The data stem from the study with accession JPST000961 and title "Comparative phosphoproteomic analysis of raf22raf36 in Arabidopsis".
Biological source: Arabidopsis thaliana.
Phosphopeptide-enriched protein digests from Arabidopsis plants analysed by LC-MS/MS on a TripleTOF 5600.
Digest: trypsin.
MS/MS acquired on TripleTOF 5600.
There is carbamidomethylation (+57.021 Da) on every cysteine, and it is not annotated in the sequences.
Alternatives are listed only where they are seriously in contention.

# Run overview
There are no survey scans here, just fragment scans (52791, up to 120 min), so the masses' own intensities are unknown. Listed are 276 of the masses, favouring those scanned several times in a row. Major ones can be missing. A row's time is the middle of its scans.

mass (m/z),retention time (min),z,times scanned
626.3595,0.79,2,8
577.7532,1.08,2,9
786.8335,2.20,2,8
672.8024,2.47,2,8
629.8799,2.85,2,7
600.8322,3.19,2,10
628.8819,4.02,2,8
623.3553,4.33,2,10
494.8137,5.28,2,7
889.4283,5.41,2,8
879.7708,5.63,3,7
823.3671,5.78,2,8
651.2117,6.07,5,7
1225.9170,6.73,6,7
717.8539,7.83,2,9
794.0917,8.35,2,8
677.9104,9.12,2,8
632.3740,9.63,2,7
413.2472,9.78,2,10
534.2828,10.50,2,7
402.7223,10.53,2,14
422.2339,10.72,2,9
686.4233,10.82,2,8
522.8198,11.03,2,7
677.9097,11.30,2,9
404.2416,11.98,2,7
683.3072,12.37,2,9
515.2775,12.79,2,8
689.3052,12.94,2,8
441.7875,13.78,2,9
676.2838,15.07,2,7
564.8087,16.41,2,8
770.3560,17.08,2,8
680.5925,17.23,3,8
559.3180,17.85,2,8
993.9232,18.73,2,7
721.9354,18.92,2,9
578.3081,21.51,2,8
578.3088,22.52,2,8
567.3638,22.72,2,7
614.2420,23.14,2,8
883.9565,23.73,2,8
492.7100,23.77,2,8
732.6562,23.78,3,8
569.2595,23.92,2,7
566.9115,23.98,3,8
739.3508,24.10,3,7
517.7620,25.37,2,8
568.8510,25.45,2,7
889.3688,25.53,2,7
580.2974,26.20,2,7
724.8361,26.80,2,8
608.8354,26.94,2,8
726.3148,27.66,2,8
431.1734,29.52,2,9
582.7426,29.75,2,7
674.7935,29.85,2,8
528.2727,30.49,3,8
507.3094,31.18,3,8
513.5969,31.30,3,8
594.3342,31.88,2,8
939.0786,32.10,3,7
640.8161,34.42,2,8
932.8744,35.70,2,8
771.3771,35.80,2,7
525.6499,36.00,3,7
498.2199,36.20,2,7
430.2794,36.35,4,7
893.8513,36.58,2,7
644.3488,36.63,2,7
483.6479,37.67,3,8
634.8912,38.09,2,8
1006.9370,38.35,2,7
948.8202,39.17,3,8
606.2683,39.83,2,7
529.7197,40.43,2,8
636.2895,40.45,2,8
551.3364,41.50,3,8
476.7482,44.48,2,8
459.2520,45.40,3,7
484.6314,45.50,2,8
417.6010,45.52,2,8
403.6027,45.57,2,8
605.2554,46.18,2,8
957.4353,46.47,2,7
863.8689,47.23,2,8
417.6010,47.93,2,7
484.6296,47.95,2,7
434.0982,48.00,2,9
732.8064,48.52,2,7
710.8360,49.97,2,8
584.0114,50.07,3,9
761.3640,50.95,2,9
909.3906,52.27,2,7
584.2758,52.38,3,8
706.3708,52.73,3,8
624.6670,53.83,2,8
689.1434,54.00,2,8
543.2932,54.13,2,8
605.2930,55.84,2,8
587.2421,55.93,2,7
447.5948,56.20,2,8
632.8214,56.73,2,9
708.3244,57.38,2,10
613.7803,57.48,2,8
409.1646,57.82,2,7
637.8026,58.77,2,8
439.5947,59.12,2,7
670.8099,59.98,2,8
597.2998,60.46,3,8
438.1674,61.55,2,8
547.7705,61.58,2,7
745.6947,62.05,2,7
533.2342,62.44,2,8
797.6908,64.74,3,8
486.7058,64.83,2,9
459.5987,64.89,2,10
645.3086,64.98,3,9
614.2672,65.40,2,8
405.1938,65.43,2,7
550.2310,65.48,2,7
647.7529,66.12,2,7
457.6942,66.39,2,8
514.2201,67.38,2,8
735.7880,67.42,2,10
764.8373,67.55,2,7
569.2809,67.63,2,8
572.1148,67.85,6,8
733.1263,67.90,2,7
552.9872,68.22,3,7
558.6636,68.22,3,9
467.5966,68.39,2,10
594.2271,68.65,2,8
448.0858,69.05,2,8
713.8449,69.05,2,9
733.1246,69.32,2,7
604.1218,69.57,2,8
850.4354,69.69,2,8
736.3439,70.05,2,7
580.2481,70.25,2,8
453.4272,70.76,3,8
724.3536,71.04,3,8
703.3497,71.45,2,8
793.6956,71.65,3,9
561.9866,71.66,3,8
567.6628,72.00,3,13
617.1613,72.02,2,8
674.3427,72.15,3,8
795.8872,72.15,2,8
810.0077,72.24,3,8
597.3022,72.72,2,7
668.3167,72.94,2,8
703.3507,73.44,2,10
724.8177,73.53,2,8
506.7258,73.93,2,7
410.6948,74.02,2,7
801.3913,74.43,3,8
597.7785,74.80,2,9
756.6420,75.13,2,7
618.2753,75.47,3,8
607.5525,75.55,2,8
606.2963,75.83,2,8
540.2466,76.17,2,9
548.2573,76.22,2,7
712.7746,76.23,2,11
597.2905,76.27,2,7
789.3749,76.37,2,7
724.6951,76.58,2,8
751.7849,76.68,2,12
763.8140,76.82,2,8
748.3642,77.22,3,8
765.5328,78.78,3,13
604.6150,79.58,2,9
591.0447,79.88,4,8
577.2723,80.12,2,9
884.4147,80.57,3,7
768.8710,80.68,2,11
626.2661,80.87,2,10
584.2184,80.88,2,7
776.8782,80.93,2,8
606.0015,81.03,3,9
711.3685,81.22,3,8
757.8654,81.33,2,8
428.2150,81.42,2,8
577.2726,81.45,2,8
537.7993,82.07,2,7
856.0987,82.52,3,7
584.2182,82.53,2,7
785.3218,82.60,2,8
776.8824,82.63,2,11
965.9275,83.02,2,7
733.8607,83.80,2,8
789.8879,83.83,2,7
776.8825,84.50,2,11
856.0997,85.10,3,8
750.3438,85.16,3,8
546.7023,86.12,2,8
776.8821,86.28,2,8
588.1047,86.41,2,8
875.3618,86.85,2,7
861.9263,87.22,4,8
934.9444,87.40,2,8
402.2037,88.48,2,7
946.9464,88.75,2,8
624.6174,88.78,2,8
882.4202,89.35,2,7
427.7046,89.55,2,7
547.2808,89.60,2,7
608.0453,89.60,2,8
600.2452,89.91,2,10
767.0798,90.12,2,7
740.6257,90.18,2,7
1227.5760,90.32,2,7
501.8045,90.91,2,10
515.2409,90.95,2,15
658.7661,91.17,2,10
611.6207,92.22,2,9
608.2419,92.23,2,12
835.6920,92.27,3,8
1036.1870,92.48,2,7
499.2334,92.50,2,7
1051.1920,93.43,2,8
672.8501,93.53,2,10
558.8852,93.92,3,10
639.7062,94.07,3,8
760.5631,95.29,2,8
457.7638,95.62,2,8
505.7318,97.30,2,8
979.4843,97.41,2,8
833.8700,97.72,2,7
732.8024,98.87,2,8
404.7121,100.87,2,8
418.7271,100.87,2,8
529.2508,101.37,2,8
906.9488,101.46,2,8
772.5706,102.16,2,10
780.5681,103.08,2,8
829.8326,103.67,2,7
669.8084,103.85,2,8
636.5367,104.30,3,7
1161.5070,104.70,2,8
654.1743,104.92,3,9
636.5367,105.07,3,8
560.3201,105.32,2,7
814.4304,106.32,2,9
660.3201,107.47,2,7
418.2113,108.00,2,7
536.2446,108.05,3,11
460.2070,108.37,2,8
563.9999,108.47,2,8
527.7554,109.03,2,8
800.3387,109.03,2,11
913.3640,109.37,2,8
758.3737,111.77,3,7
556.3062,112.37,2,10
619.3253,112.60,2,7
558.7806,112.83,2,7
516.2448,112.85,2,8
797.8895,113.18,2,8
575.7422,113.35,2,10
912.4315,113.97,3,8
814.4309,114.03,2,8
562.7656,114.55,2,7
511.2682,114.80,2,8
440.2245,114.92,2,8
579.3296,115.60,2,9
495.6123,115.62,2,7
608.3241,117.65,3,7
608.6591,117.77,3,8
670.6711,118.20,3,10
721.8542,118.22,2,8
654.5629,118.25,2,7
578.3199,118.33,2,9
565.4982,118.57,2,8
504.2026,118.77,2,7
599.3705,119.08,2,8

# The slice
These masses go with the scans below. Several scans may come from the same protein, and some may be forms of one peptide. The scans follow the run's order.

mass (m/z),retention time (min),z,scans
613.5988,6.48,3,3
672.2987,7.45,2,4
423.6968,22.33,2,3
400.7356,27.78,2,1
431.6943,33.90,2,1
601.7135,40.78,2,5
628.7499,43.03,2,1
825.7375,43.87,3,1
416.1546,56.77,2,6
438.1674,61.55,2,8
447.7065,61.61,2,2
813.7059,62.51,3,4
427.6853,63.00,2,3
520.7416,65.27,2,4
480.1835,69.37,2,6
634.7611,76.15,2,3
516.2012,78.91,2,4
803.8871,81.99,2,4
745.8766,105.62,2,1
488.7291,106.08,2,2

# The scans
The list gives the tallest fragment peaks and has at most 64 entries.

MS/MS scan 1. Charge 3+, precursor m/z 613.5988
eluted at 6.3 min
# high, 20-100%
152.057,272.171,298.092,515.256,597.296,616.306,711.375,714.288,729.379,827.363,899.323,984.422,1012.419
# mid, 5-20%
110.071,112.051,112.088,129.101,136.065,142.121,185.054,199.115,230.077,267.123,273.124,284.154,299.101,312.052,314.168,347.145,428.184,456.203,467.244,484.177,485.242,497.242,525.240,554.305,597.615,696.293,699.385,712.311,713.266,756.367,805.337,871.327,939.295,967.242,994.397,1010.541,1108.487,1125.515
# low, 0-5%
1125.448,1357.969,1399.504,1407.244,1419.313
Peak annotations:
714.29 y6
1012.42 b9
729.38 y7-H3PO4
272.17 y2
515.26 y5-H3PO4
616.31 y6-H3PO4
899.32 b8
827.36 y7
984.42 a9
712.31 y12++
756.37 y14-H3PO4++
299.10 b3-H2O
1125.52 b10
994.40 b9-H2O
230.08 b2
112.09 imm. R-NH3
713.27 b6
1108.49 b10-NH3
110.07 imm. H
Leading candidate: DNSVCHEGIITSSS(ph)PR
ID confidence: leaning, 80%
Alternative assignments: DNSVCHEGIITSS(ph)SPR (doubtful, 15%)
From: Transducin/WD40 repeat-like superfamily protein (DAW1, F4JN30)

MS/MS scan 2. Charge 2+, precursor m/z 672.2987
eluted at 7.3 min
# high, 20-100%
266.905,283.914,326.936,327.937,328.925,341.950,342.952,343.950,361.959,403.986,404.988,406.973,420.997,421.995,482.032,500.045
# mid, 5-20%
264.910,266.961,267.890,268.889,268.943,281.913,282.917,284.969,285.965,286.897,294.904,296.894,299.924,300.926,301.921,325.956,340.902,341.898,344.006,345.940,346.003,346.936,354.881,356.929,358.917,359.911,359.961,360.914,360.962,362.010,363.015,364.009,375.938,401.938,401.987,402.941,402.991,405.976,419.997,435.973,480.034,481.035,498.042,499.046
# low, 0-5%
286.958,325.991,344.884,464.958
Peak annotations: none
Leading candidate: ENIIAS(ph)ASSPM(ox)K
ID confidence: tentative, 40%
Alternative assignments: ENIIASASS(ph)PM(ox)K (doubtful, 15%)
From: Ubiquitin-activating enzyme E1 2 (UBA2, P92974), if the peptide is right

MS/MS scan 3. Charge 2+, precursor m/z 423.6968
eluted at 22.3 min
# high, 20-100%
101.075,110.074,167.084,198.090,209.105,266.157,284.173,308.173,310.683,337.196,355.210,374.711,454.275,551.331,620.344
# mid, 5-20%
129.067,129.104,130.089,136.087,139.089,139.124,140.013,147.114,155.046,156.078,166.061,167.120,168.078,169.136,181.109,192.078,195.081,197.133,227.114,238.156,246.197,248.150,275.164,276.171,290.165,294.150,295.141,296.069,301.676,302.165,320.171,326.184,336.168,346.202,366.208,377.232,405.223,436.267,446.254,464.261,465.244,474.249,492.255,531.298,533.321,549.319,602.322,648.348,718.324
Peak annotations:
110.07 imm. H
551.33 y5
310.68 y6-H3PO4++
374.71 prec-H3PO4++
209.11 int AH
355.21 y3
284.17 y2
454.28 y4
198.09 b3-H3PO4
620.34 y6-H3PO4
308.17 int VAH
405.22 int PVAH
129.10 y1-H2O
181.11 int AH-CO
147.11 y1
276.17 y5++
436.27 y4-H2O
130.09 y1-NH3
296.07 b3
129.07 b2
718.32 y6
465.24 b6-H3PO4
346.20 y7-H3PO4++
295.14 b4-H3PO4
Leading candidate: GAS(ph)PVAHK
ID confidence: confident, 99%
From: Serine/arginine-rich splicing factor RS41 (RS41, P92966)

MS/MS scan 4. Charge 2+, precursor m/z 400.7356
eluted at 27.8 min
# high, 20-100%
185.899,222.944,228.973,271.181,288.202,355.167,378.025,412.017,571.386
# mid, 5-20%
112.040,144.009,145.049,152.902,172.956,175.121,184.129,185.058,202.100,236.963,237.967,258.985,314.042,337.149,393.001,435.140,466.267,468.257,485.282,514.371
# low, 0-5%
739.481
Peak annotations: none
Leading candidate: unknown

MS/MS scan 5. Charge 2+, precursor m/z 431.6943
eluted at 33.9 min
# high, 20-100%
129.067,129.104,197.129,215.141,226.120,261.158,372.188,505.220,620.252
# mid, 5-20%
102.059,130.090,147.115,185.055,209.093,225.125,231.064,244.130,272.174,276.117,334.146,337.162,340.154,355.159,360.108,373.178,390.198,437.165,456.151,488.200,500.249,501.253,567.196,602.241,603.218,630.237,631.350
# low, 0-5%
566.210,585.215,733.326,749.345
Peak annotations:
620.25 y5
261.16 y2
505.22 y4
372.19 y3-H2O
215.14 a2
225.13 b2-H2O
390.20 y3
602.24 b5
244.13 y2-NH3
373.18 y3-NH3
147.12 y1
488.20 y4-NH3
340.15 b3-H2O
603.22 y5-NH3
733.33 y6
Leading candidate: EIDDENK
ID confidence: confident, 99%
From: AT4G23670 protein (At4g23670, Q9SUR0)

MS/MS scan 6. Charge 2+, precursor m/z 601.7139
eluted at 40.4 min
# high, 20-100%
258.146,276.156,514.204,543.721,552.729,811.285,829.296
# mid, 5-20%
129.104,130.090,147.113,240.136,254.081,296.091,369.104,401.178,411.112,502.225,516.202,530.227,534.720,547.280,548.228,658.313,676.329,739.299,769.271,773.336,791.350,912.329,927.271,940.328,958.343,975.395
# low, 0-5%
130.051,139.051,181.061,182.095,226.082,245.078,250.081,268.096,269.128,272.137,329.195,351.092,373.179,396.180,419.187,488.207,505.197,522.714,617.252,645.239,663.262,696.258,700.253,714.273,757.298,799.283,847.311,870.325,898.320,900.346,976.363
Peak annotations:
552.73 prec-H3PO4++
276.16 y2
258.15 y2-H2O
829.30 b7-H3PO4
676.33 y5
958.34 b8-H3PO4
927.27 b7
401.18 int DER
129.10 y1-H2O
791.35 y6
547.28 y4
773.34 y6-H2O
658.31 y5-H2O
147.11 y1
516.20 int DDER
975.40 y8-H3PO4
488.21 y8-H3PO4++
714.27 b6-H3PO4
396.18 y6++
373.18 y3-H2O
130.05 b1
Leading candidate: (ac)-SS(ph)DDERDEK
ID confidence: fairly confident, 90%
Alternative assignments: (ac)-S(ph)SDDERDEK (doubtful, 10%)
From: ERBB-3 BINDING PROTEIN 1 (EBP1, Q96327)

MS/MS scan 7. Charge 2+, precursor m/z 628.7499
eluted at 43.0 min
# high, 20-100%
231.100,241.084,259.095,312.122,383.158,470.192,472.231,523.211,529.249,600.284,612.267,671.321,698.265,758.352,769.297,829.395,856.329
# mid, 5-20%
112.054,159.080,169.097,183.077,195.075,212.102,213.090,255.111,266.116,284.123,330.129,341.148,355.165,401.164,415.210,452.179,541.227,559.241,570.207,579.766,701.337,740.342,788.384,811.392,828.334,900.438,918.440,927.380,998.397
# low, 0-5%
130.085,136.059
Peak annotations:
600.28 y8-H3PO4
529.25 y7-H3PO4
698.27 y8
758.35 y10-H3PO4
312.12 b3-H2O
856.33 y10
671.32 y9-H3PO4
383.16 b4-H2O
769.30 y9
829.40 y11-H3PO4
241.08 b2-H2O
231.10 a2
472.23 y6-H3PO4
259.10 b2
470.19 b5-H2O
612.27 b7-H2O
330.13 b3
900.44 y12-H3PO4
927.38 y11
541.23 b6-H2O
579.77 prec-H3PO4++
559.24 b6
570.21 y6
998.40 y12
415.21 y5-H3PO4
401.16 b4
Leading candidate: EEAASAAGGGGGS(ph)R
ID confidence: confident, 99%
From: BES1/BZR1 homolog protein 4 (BEH4, Q9ZV88)

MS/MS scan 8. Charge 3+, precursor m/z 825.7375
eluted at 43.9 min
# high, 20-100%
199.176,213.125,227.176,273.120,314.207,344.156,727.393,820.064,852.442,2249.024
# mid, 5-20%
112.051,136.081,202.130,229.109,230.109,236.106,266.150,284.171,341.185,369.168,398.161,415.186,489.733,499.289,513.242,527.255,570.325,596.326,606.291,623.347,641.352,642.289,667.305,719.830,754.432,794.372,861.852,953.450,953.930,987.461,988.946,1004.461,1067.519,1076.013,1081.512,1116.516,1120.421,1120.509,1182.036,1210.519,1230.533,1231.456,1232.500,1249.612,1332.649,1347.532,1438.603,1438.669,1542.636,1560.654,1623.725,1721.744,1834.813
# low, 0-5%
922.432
Peak annotations:
2249.02 y21
227.18 b2
820.06 prec-NH3+++
344.16 int SGQA
273.12 int SGQ
314.21 b3
641.35 b7
754.43 b8
499.29 b5
1116.52 y21-NH3++
513.24 y4
642.29 y5
953.45 y17++
988.95 y18++
1076.01 y21-H3PO4++
1721.74 y15
284.17 y2
570.33 b6
623.35 b7-H2O
1081.51 y20++
1230.53 y10-H2O
1249.61 y11-H3PO4
1560.65 y13-NH3
1834.81 y16
Leading candidate: ILSGQAAIGSETVQTS(ph)PIENDHK
ID confidence: leaning, 75%
Alternative assignments: ILSGQAAIGSETVQT(ph)SPIENDHK (doubtful, 10%)
From: RNA-binding motif protein 25 (RBM25, Q8VY15)

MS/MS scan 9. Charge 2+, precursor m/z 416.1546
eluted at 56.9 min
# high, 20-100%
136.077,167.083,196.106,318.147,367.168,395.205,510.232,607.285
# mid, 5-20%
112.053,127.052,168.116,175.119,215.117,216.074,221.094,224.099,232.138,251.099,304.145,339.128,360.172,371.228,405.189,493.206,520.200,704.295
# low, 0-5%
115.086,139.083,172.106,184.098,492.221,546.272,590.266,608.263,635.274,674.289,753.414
Peak annotations:
510.23 y4
395.21 y3
367.17 prec-H3PO4++
607.29 y5
136.08 imm. Y
232.14 y2
175.12 y1
304.15 y5++
127.05 b2-H3PO4
339.13 b4-H3PO4
215.12 y2-NH3
493.21 y4-NH3
221.09 int YG
492.22 y4-H2O
Leading candidate: GS(ph)PDYGR
ID confidence: confident, 99%
From: Serine/arginine-rich splicing factor RS41 (RS41, P92966) (or a close relative)

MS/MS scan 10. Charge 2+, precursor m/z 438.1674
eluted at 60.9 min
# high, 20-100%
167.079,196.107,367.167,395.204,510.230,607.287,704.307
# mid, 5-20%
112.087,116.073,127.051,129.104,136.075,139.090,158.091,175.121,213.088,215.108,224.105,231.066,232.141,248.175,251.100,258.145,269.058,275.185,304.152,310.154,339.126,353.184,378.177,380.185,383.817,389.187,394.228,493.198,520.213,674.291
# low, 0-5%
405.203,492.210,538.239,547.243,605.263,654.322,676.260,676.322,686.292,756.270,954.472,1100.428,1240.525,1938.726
Peak annotations:
395.20 y3
510.23 y4
607.29 y5
175.12 y1
136.08 imm. Y
232.14 y2
378.18 y3-NH3
389.19 prec-H3PO4++
493.20 y4-NH3
213.09 int PD
269.06 b2
112.09 imm. R-NH3
158.09 y1-NH3
492.21 y4-H2O
756.27 y6-H2O
Leading candidate: TS(ph)PDYGR
ID confidence: fairly confident, 90%
Alternative assignments: T(ph)SPDYGR (doubtful, 10%)
From: Serine/arginine-rich splicing factor RS41 (RS41, P92966) (or a close relative)

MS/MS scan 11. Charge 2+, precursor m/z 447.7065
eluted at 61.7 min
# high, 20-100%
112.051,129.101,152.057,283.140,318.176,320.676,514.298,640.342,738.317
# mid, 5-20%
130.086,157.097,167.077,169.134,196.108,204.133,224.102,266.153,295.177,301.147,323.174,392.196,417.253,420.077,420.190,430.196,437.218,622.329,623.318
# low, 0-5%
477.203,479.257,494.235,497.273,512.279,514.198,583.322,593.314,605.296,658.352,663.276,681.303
Peak annotations:
640.34 y7-H3PO4
129.10 a2
514.30 y5
738.32 y7
318.18 y3
320.68 y7-H3PO4++
283.14 b4-H3PO4
196.11 b3-H2O
157.10 b2
301.15 y3-NH3
204.13 y2
130.09 y1-NH3
583.32 y6-H3PO4
479.26 b6-H3PO4
497.27 y5-NH3
681.30 y6
663.28 y6-H2O
Leading candidate: GVGS(ph)PVNGK
ID confidence: confident, 99%
From: non-specific serine/threonine protein kinase (SRPK4, F4J982)

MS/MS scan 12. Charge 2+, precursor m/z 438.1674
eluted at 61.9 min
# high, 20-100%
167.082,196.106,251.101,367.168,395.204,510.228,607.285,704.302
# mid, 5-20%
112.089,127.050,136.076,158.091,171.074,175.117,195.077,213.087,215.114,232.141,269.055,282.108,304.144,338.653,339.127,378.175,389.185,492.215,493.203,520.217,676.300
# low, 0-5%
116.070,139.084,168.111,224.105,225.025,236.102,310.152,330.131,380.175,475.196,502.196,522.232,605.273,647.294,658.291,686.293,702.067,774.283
Same precursor as scan 10. Recurring here: scan 10's b2, y1, y2, y3, y4 and y5.
Peak annotations:
395.20 y3
510.23 y4
607.29 y5
136.08 imm. Y
389.19 prec-H3PO4++
175.12 y1
232.14 y2
158.09 y1-NH3
215.11 y2-NH3
304.14 y5++
171.07 b2-H3PO4
269.06 b2
493.20 y4-NH3
676.30 y6-H3PO4
213.09 int PD
378.18 y3-NH3
338.65 y6-H3PO4++
492.22 y4-H2O
774.28 y6
Leading candidate: TS(ph)PDYGR
ID confidence: confident, 99%
From: Serine/arginine-rich splicing factor RS41 (RS41, P92966) (or a close relative)

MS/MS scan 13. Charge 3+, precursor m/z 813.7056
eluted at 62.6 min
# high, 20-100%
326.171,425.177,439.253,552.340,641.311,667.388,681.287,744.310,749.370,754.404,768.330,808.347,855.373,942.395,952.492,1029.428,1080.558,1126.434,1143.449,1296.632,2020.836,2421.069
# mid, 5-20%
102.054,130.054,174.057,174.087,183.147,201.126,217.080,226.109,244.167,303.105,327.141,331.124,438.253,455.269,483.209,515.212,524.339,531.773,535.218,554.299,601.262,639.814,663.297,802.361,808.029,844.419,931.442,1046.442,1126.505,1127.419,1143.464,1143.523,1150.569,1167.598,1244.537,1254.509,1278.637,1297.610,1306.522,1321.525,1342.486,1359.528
Peak annotations:
754.40 b7
855.37 y7
942.40 y8
1029.43 y9
768.33 y6
1080.56 b10
1296.63 b12
952.49 b9
552.34 b5
326.17 int PLD
425.18 y3
681.29 y5
439.25 b4
641.31 int PLDIDS
1126.43 y10-NH3
744.31 y13++
331.12 int SEN
1143.46 y10
1359.53 y12
844.42 y8-H3PO4
535.22 y4-H2O
663.30 y5-H2O
931.44 y9-H3PO4
1167.60 b11
1254.51 y11-H2O
808.03 prec-NH3+++
183.15 a2
217.08 int SE
244.17 y2
455.27 y4-H3PO4
515.21 y9++
1150.57 b11-NH3
102.05 imm. E
1278.64 b12-H2O
Leading candidate: LPLDIDSPTQSENSSSSQQT(ph)PK
ID confidence: confident, 98%
From: Uncharacterized protein F17J6.9 (F17J6.9, Q9C6Q0)

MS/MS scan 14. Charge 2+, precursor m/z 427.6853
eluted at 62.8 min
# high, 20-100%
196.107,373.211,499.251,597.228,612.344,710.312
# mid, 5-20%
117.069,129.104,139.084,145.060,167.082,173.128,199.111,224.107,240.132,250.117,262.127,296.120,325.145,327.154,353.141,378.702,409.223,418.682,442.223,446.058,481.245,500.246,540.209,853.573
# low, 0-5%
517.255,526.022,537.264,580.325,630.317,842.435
Peak annotations:
499.25 y5-H3PO4
597.23 y5
612.34 y6-H3PO4
373.21 y3
710.31 y6
240.13 b3-H2O
442.22 y4-H3PO4
145.06 b2
481.25 b6-H3PO4
129.10 y1-H2O
378.70 prec-H3PO4++
418.68 prec-H2O++
540.21 y4
Leading candidate: GSLGS(ph)PEK
ID confidence: confident, 99%
From: hypothetical protein (AT9943_LOCUS11890, A0A7G2ESJ9)

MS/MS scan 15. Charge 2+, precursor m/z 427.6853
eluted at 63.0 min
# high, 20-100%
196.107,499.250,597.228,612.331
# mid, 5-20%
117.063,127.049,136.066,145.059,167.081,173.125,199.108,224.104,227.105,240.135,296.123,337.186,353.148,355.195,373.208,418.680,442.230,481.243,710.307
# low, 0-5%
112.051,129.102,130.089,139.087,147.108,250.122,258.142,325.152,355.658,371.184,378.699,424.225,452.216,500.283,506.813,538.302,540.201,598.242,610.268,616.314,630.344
The same precursor as scan 14 and at about the same time. The peaks in common include that scan's b2, y3, y4, y5 and y6.
Peak annotations:
499.25 y5-H3PO4
597.23 y5
612.33 y6-H3PO4
373.21 y3
710.31 y6
442.23 y4-H3PO4
240.14 b3-H2O
481.24 b6-H3PO4
145.06 b2
355.20 y3-H2O
418.68 prec-H2O++
117.06 a2
127.05 b2-H2O
129.10 y1-H2O
355.66 y6++
130.09 y1-NH3
258.14 b3
540.20 y4
378.70 prec-H3PO4++
610.27 b7-H3PO4
Leading candidate: GSLGS(ph)PEK
ID confidence: confident, 99%
From: hypothetical protein (AT9943_LOCUS11890, A0A7G2ESJ9)

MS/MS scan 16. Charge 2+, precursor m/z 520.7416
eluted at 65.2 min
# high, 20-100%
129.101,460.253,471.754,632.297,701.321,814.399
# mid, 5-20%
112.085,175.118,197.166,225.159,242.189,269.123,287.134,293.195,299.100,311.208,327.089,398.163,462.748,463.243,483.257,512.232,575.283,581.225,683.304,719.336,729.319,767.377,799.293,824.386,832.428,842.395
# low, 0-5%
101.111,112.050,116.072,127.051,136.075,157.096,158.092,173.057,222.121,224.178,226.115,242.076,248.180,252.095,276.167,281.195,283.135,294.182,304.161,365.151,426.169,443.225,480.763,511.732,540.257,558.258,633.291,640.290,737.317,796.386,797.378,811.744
Peak annotations:
701.32 y7-H3PO4
471.75 prec-H3PO4++
460.25 y4
814.40 y8-H3PO4
632.30 y6
129.10 int GV-CO
175.12 y1
225.16 b2-NH3
242.19 b2
799.29 y7
311.21 b3-H3PO4
483.26 b5-H3PO4
287.13 y2-NH3
512.23 prec-NH3++
581.23 b5
112.09 imm. R-NH3
575.28 y5
443.23 y4-NH3
224.18 b2-H2O
558.26 y5-NH3
304.16 y2
158.09 y1-NH3
737.32 b7
511.73 prec-H2O++
157.10 int GV
Leading candidate: KLS(ph)GDGVER
ID confidence: confident, 99%
From: Flavone 3'-O-methyltransferase 1 (OMT1, Q9FK25)

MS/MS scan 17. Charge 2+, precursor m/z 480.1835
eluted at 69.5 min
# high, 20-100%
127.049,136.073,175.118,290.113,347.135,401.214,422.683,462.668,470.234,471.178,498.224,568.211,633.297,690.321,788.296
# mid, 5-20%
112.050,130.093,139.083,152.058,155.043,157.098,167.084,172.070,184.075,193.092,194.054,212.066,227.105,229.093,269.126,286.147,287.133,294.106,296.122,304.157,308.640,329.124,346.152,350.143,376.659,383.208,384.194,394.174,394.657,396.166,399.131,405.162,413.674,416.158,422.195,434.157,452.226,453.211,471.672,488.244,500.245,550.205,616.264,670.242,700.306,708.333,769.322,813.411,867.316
Peak annotations:
401.21 y3
470.23 y4-H3PO4
690.32 y6-H3PO4
633.30 y5-H3PO4
568.21 y4
788.30 y6
175.12 y1
471.18 prec-H2O++
155.04 b2-NH3
172.07 b2
304.16 y2
550.21 y4-H2O
286.15 y2-H2O
471.67 prec-NH3++
287.13 y2-NH3
212.07 b3-NH3
229.09 b3
Leading candidate: GNGYS(ph)PER
ID confidence: confident, 99%
From: Serine/arginine-rich splicing factor RS41 (RS41, P92966)

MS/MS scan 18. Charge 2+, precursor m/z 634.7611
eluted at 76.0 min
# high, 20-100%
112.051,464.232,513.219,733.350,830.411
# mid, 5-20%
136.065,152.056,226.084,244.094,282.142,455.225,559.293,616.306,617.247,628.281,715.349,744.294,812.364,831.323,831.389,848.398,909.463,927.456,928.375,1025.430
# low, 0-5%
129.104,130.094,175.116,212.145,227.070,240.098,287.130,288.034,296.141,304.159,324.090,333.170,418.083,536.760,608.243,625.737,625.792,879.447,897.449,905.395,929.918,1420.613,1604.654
Peak annotations:
513.22 y9++
830.41 y8-H3PO4
464.23 y9-H3PO4++
733.35 y7-H3PO4
928.38 y8
1025.43 y9
927.46 y9-H3PO4
831.32 y7
744.29 y6
226.08 b2-H2O
244.09 b2
559.29 y5-H3PO4
287.13 y2-NH3
304.16 y2
175.12 y1
227.07 b2-NH3
Leading candidate: ENPPSSS(ph)SVER
ID confidence: tentative, 60%
Alternative assignments: ENPPSSSS(ph)VER (doubtful, 30%); ENPPSS(ph)SSVER (doubtful, 10%)
From: hypothetical protein (AT9943_LOCUS11890, A0A7G2ESJ9)

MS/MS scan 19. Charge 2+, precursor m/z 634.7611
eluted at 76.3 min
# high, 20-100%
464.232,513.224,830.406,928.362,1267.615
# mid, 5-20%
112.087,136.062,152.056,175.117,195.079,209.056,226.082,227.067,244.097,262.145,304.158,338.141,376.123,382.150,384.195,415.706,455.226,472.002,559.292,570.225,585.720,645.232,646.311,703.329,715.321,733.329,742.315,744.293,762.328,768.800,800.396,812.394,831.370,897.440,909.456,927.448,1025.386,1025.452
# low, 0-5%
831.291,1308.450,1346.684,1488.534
Peak annotations:
513.22 y9++
830.41 y8-H3PO4
464.23 y9-H3PO4++
928.36 y8
244.10 b2
927.45 y9-H3PO4
646.31 y6-H3PO4
733.33 y7-H3PO4
559.29 y5-H3PO4
744.29 y6
227.07 b2-NH3
570.23 y4
112.09 imm. R-NH3
175.12 y1
226.08 b2-H2O
304.16 y2
415.71 y8-H3PO4++
Leading candidate: ENPPSSSS(ph)VER
ID confidence: leaning, 70%
Alternative assignments: ENPPSS(ph)SSVER (doubtful, 20%); ENPPSSS(ph)SVER (doubtful, 5%)
From: hypothetical protein (AT9943_LOCUS11890, A0A7G2ESJ9)

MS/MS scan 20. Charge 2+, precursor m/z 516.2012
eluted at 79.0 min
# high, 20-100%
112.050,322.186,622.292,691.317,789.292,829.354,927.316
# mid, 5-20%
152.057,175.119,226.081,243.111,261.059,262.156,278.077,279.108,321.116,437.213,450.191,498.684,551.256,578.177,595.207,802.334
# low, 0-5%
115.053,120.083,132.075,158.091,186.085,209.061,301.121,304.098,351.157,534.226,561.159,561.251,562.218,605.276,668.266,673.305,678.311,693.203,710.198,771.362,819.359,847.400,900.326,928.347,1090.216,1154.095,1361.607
Peak annotations:
322.19 y2
691.32 y6-H3PO4
789.29 y6
622.29 y5
175.12 y1
551.26 y4
437.21 y3
226.08 b2-NH3
243.11 b2
120.08 imm. F
186.09 int AN
534.23 y4-NH3
158.09 y1-NH3
900.33 y7-NH3
Leading candidate: NQS(ph)ANDFR
ID confidence: confident, 99%
From: Probable ADP-ribosylation factor GTPase-activating protein AGD6 (AGD6, Q9M354)

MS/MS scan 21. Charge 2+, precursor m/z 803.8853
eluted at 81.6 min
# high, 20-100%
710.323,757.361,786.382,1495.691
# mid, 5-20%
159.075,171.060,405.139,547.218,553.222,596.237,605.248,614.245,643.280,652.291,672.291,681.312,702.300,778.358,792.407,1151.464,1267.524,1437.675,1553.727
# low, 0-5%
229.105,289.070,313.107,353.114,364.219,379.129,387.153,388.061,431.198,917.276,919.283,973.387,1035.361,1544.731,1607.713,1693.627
Peak annotations: none
Leading candidate: no peptide assigned

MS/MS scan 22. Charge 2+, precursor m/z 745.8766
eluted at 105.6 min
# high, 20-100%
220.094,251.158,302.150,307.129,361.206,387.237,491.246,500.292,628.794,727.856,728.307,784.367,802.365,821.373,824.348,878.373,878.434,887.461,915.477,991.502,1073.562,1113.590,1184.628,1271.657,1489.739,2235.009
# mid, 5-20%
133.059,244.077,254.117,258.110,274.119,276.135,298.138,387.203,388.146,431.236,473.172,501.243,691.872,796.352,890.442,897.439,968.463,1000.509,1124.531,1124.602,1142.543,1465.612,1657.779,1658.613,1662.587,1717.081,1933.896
Peak annotations:
1184.63 b13
1113.59 b12
500.29 b5
220.09 y2
1271.66 b14
302.15 int PGF
307.13 y3
878.37 y10
491.25 y5
821.37 y9
133.06 y1
1000.51 b11
Leading candidate: VVPGFLGGSADLASSN
ID confidence: confident, 99%
From: Transketolase-1, chloroplastic (TKL-1, Q8RWV0)

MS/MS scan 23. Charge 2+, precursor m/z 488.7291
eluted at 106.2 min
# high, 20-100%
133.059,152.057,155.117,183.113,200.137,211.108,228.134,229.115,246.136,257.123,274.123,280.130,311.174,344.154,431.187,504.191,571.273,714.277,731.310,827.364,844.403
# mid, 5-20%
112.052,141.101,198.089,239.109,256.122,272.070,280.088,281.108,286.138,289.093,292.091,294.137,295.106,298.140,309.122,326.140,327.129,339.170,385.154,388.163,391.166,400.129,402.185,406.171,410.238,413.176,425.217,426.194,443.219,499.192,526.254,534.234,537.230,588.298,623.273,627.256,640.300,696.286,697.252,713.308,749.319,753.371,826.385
Peak annotations:
133.06 y1
228.13 b2
200.14 a2
844.40 b7
731.31 b6
571.27 b5
714.28 b6-NH3
211.11 b2-NH3
229.12 y2-NH3
344.15 int SQQ
257.12 int QQ
827.36 b7-NH3
443.22 b4
388.16 y3-H2O
298.14 b3-NH3
425.22 b4-H2O
426.19 b4-NH3
826.39 b7-H2O
289.09 int QC
713.31 b6-H2O
406.17 y3
534.23 y4
749.32 y6
Leading candidate: NLSQQCLN
ID confidence: fairly confident, 90%
From: Transketolase-1, chloroplastic (TKL-1, Q8RWV0) (or a close relative)

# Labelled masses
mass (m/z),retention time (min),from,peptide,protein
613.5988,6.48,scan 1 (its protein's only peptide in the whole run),DNSVCHEGIITSSS(ph)PR (site uncertain),DAW1 (rests on one peptide)
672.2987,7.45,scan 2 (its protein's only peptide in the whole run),ENIIAS(ph)ASSPM(ox)K (only a guess),"UBA2, if the peptide is right (rests on one peptide)"
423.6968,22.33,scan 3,GAS(ph)PVAHK,RS41
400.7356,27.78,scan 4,unlabelled,-
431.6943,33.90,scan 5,EIDDENK,AT4G23670 protein (Q9SUR0)
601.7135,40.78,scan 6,(ac)-SS(ph)DDERDEK (site uncertain),EBP1
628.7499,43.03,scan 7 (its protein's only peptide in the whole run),EEAASAAGGGGGS(ph)R,BEH4 (rests on one peptide)
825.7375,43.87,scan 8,ILSGQAAIGSETVQTS(ph)PIENDHK (site uncertain),RBM25
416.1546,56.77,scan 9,GS(ph)PDYGR,RS41 (or a close relative)
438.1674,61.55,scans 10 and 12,TS(ph)PDYGR,RS41 (or a close relative)
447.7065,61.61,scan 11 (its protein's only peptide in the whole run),GVGS(ph)PVNGK,SRPK4 (rests on one peptide)
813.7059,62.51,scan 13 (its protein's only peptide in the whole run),LPLDIDSPTQSENSSSSQQT(ph)PK,F17J6.9 (rests on one peptide)
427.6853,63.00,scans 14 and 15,GSLGS(ph)PEK,hypothetical protein (A0A7G2ESJ9)
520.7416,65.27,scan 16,KLS(ph)GDGVER,OMT1
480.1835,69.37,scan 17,GNGYS(ph)PER,RS41
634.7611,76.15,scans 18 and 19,ENPPSSSS(ph)VER (site uncertain),hypothetical protein (A0A7G2ESJ9)
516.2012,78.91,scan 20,NQS(ph)ANDFR,AGD6
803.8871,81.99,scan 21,unlabelled,-
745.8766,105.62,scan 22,VVPGFLGGSADLASSN,TKL-1
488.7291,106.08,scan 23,NLSQQCLN,TKL-1 (or a close relative)

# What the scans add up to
- Scans 3, 9, 10, 12 and 17: 4 peptides of Serine/arginine-rich splicing factor RS41 (RS41, P92966). These scans cover residues 173-180, 201-215 and 219-225 of its 356 residues. 2 of the peptides could also come from a close relative.
- Scans 14, 15, 18 and 19: 2 peptides of hypothetical protein (AT9943_LOCUS11890, A0A7G2ESJ9). These scans cover residues 737-744 and 1358-1368 of its 1388 residues.
- Scans 22 and 23: 2 peptides of Transketolase-1, chloroplastic (TKL-1, Q8RWV0). These scans cover residues 435-442 and 447-462 of its 741 residues. 1 of the peptides could also come from a close relative.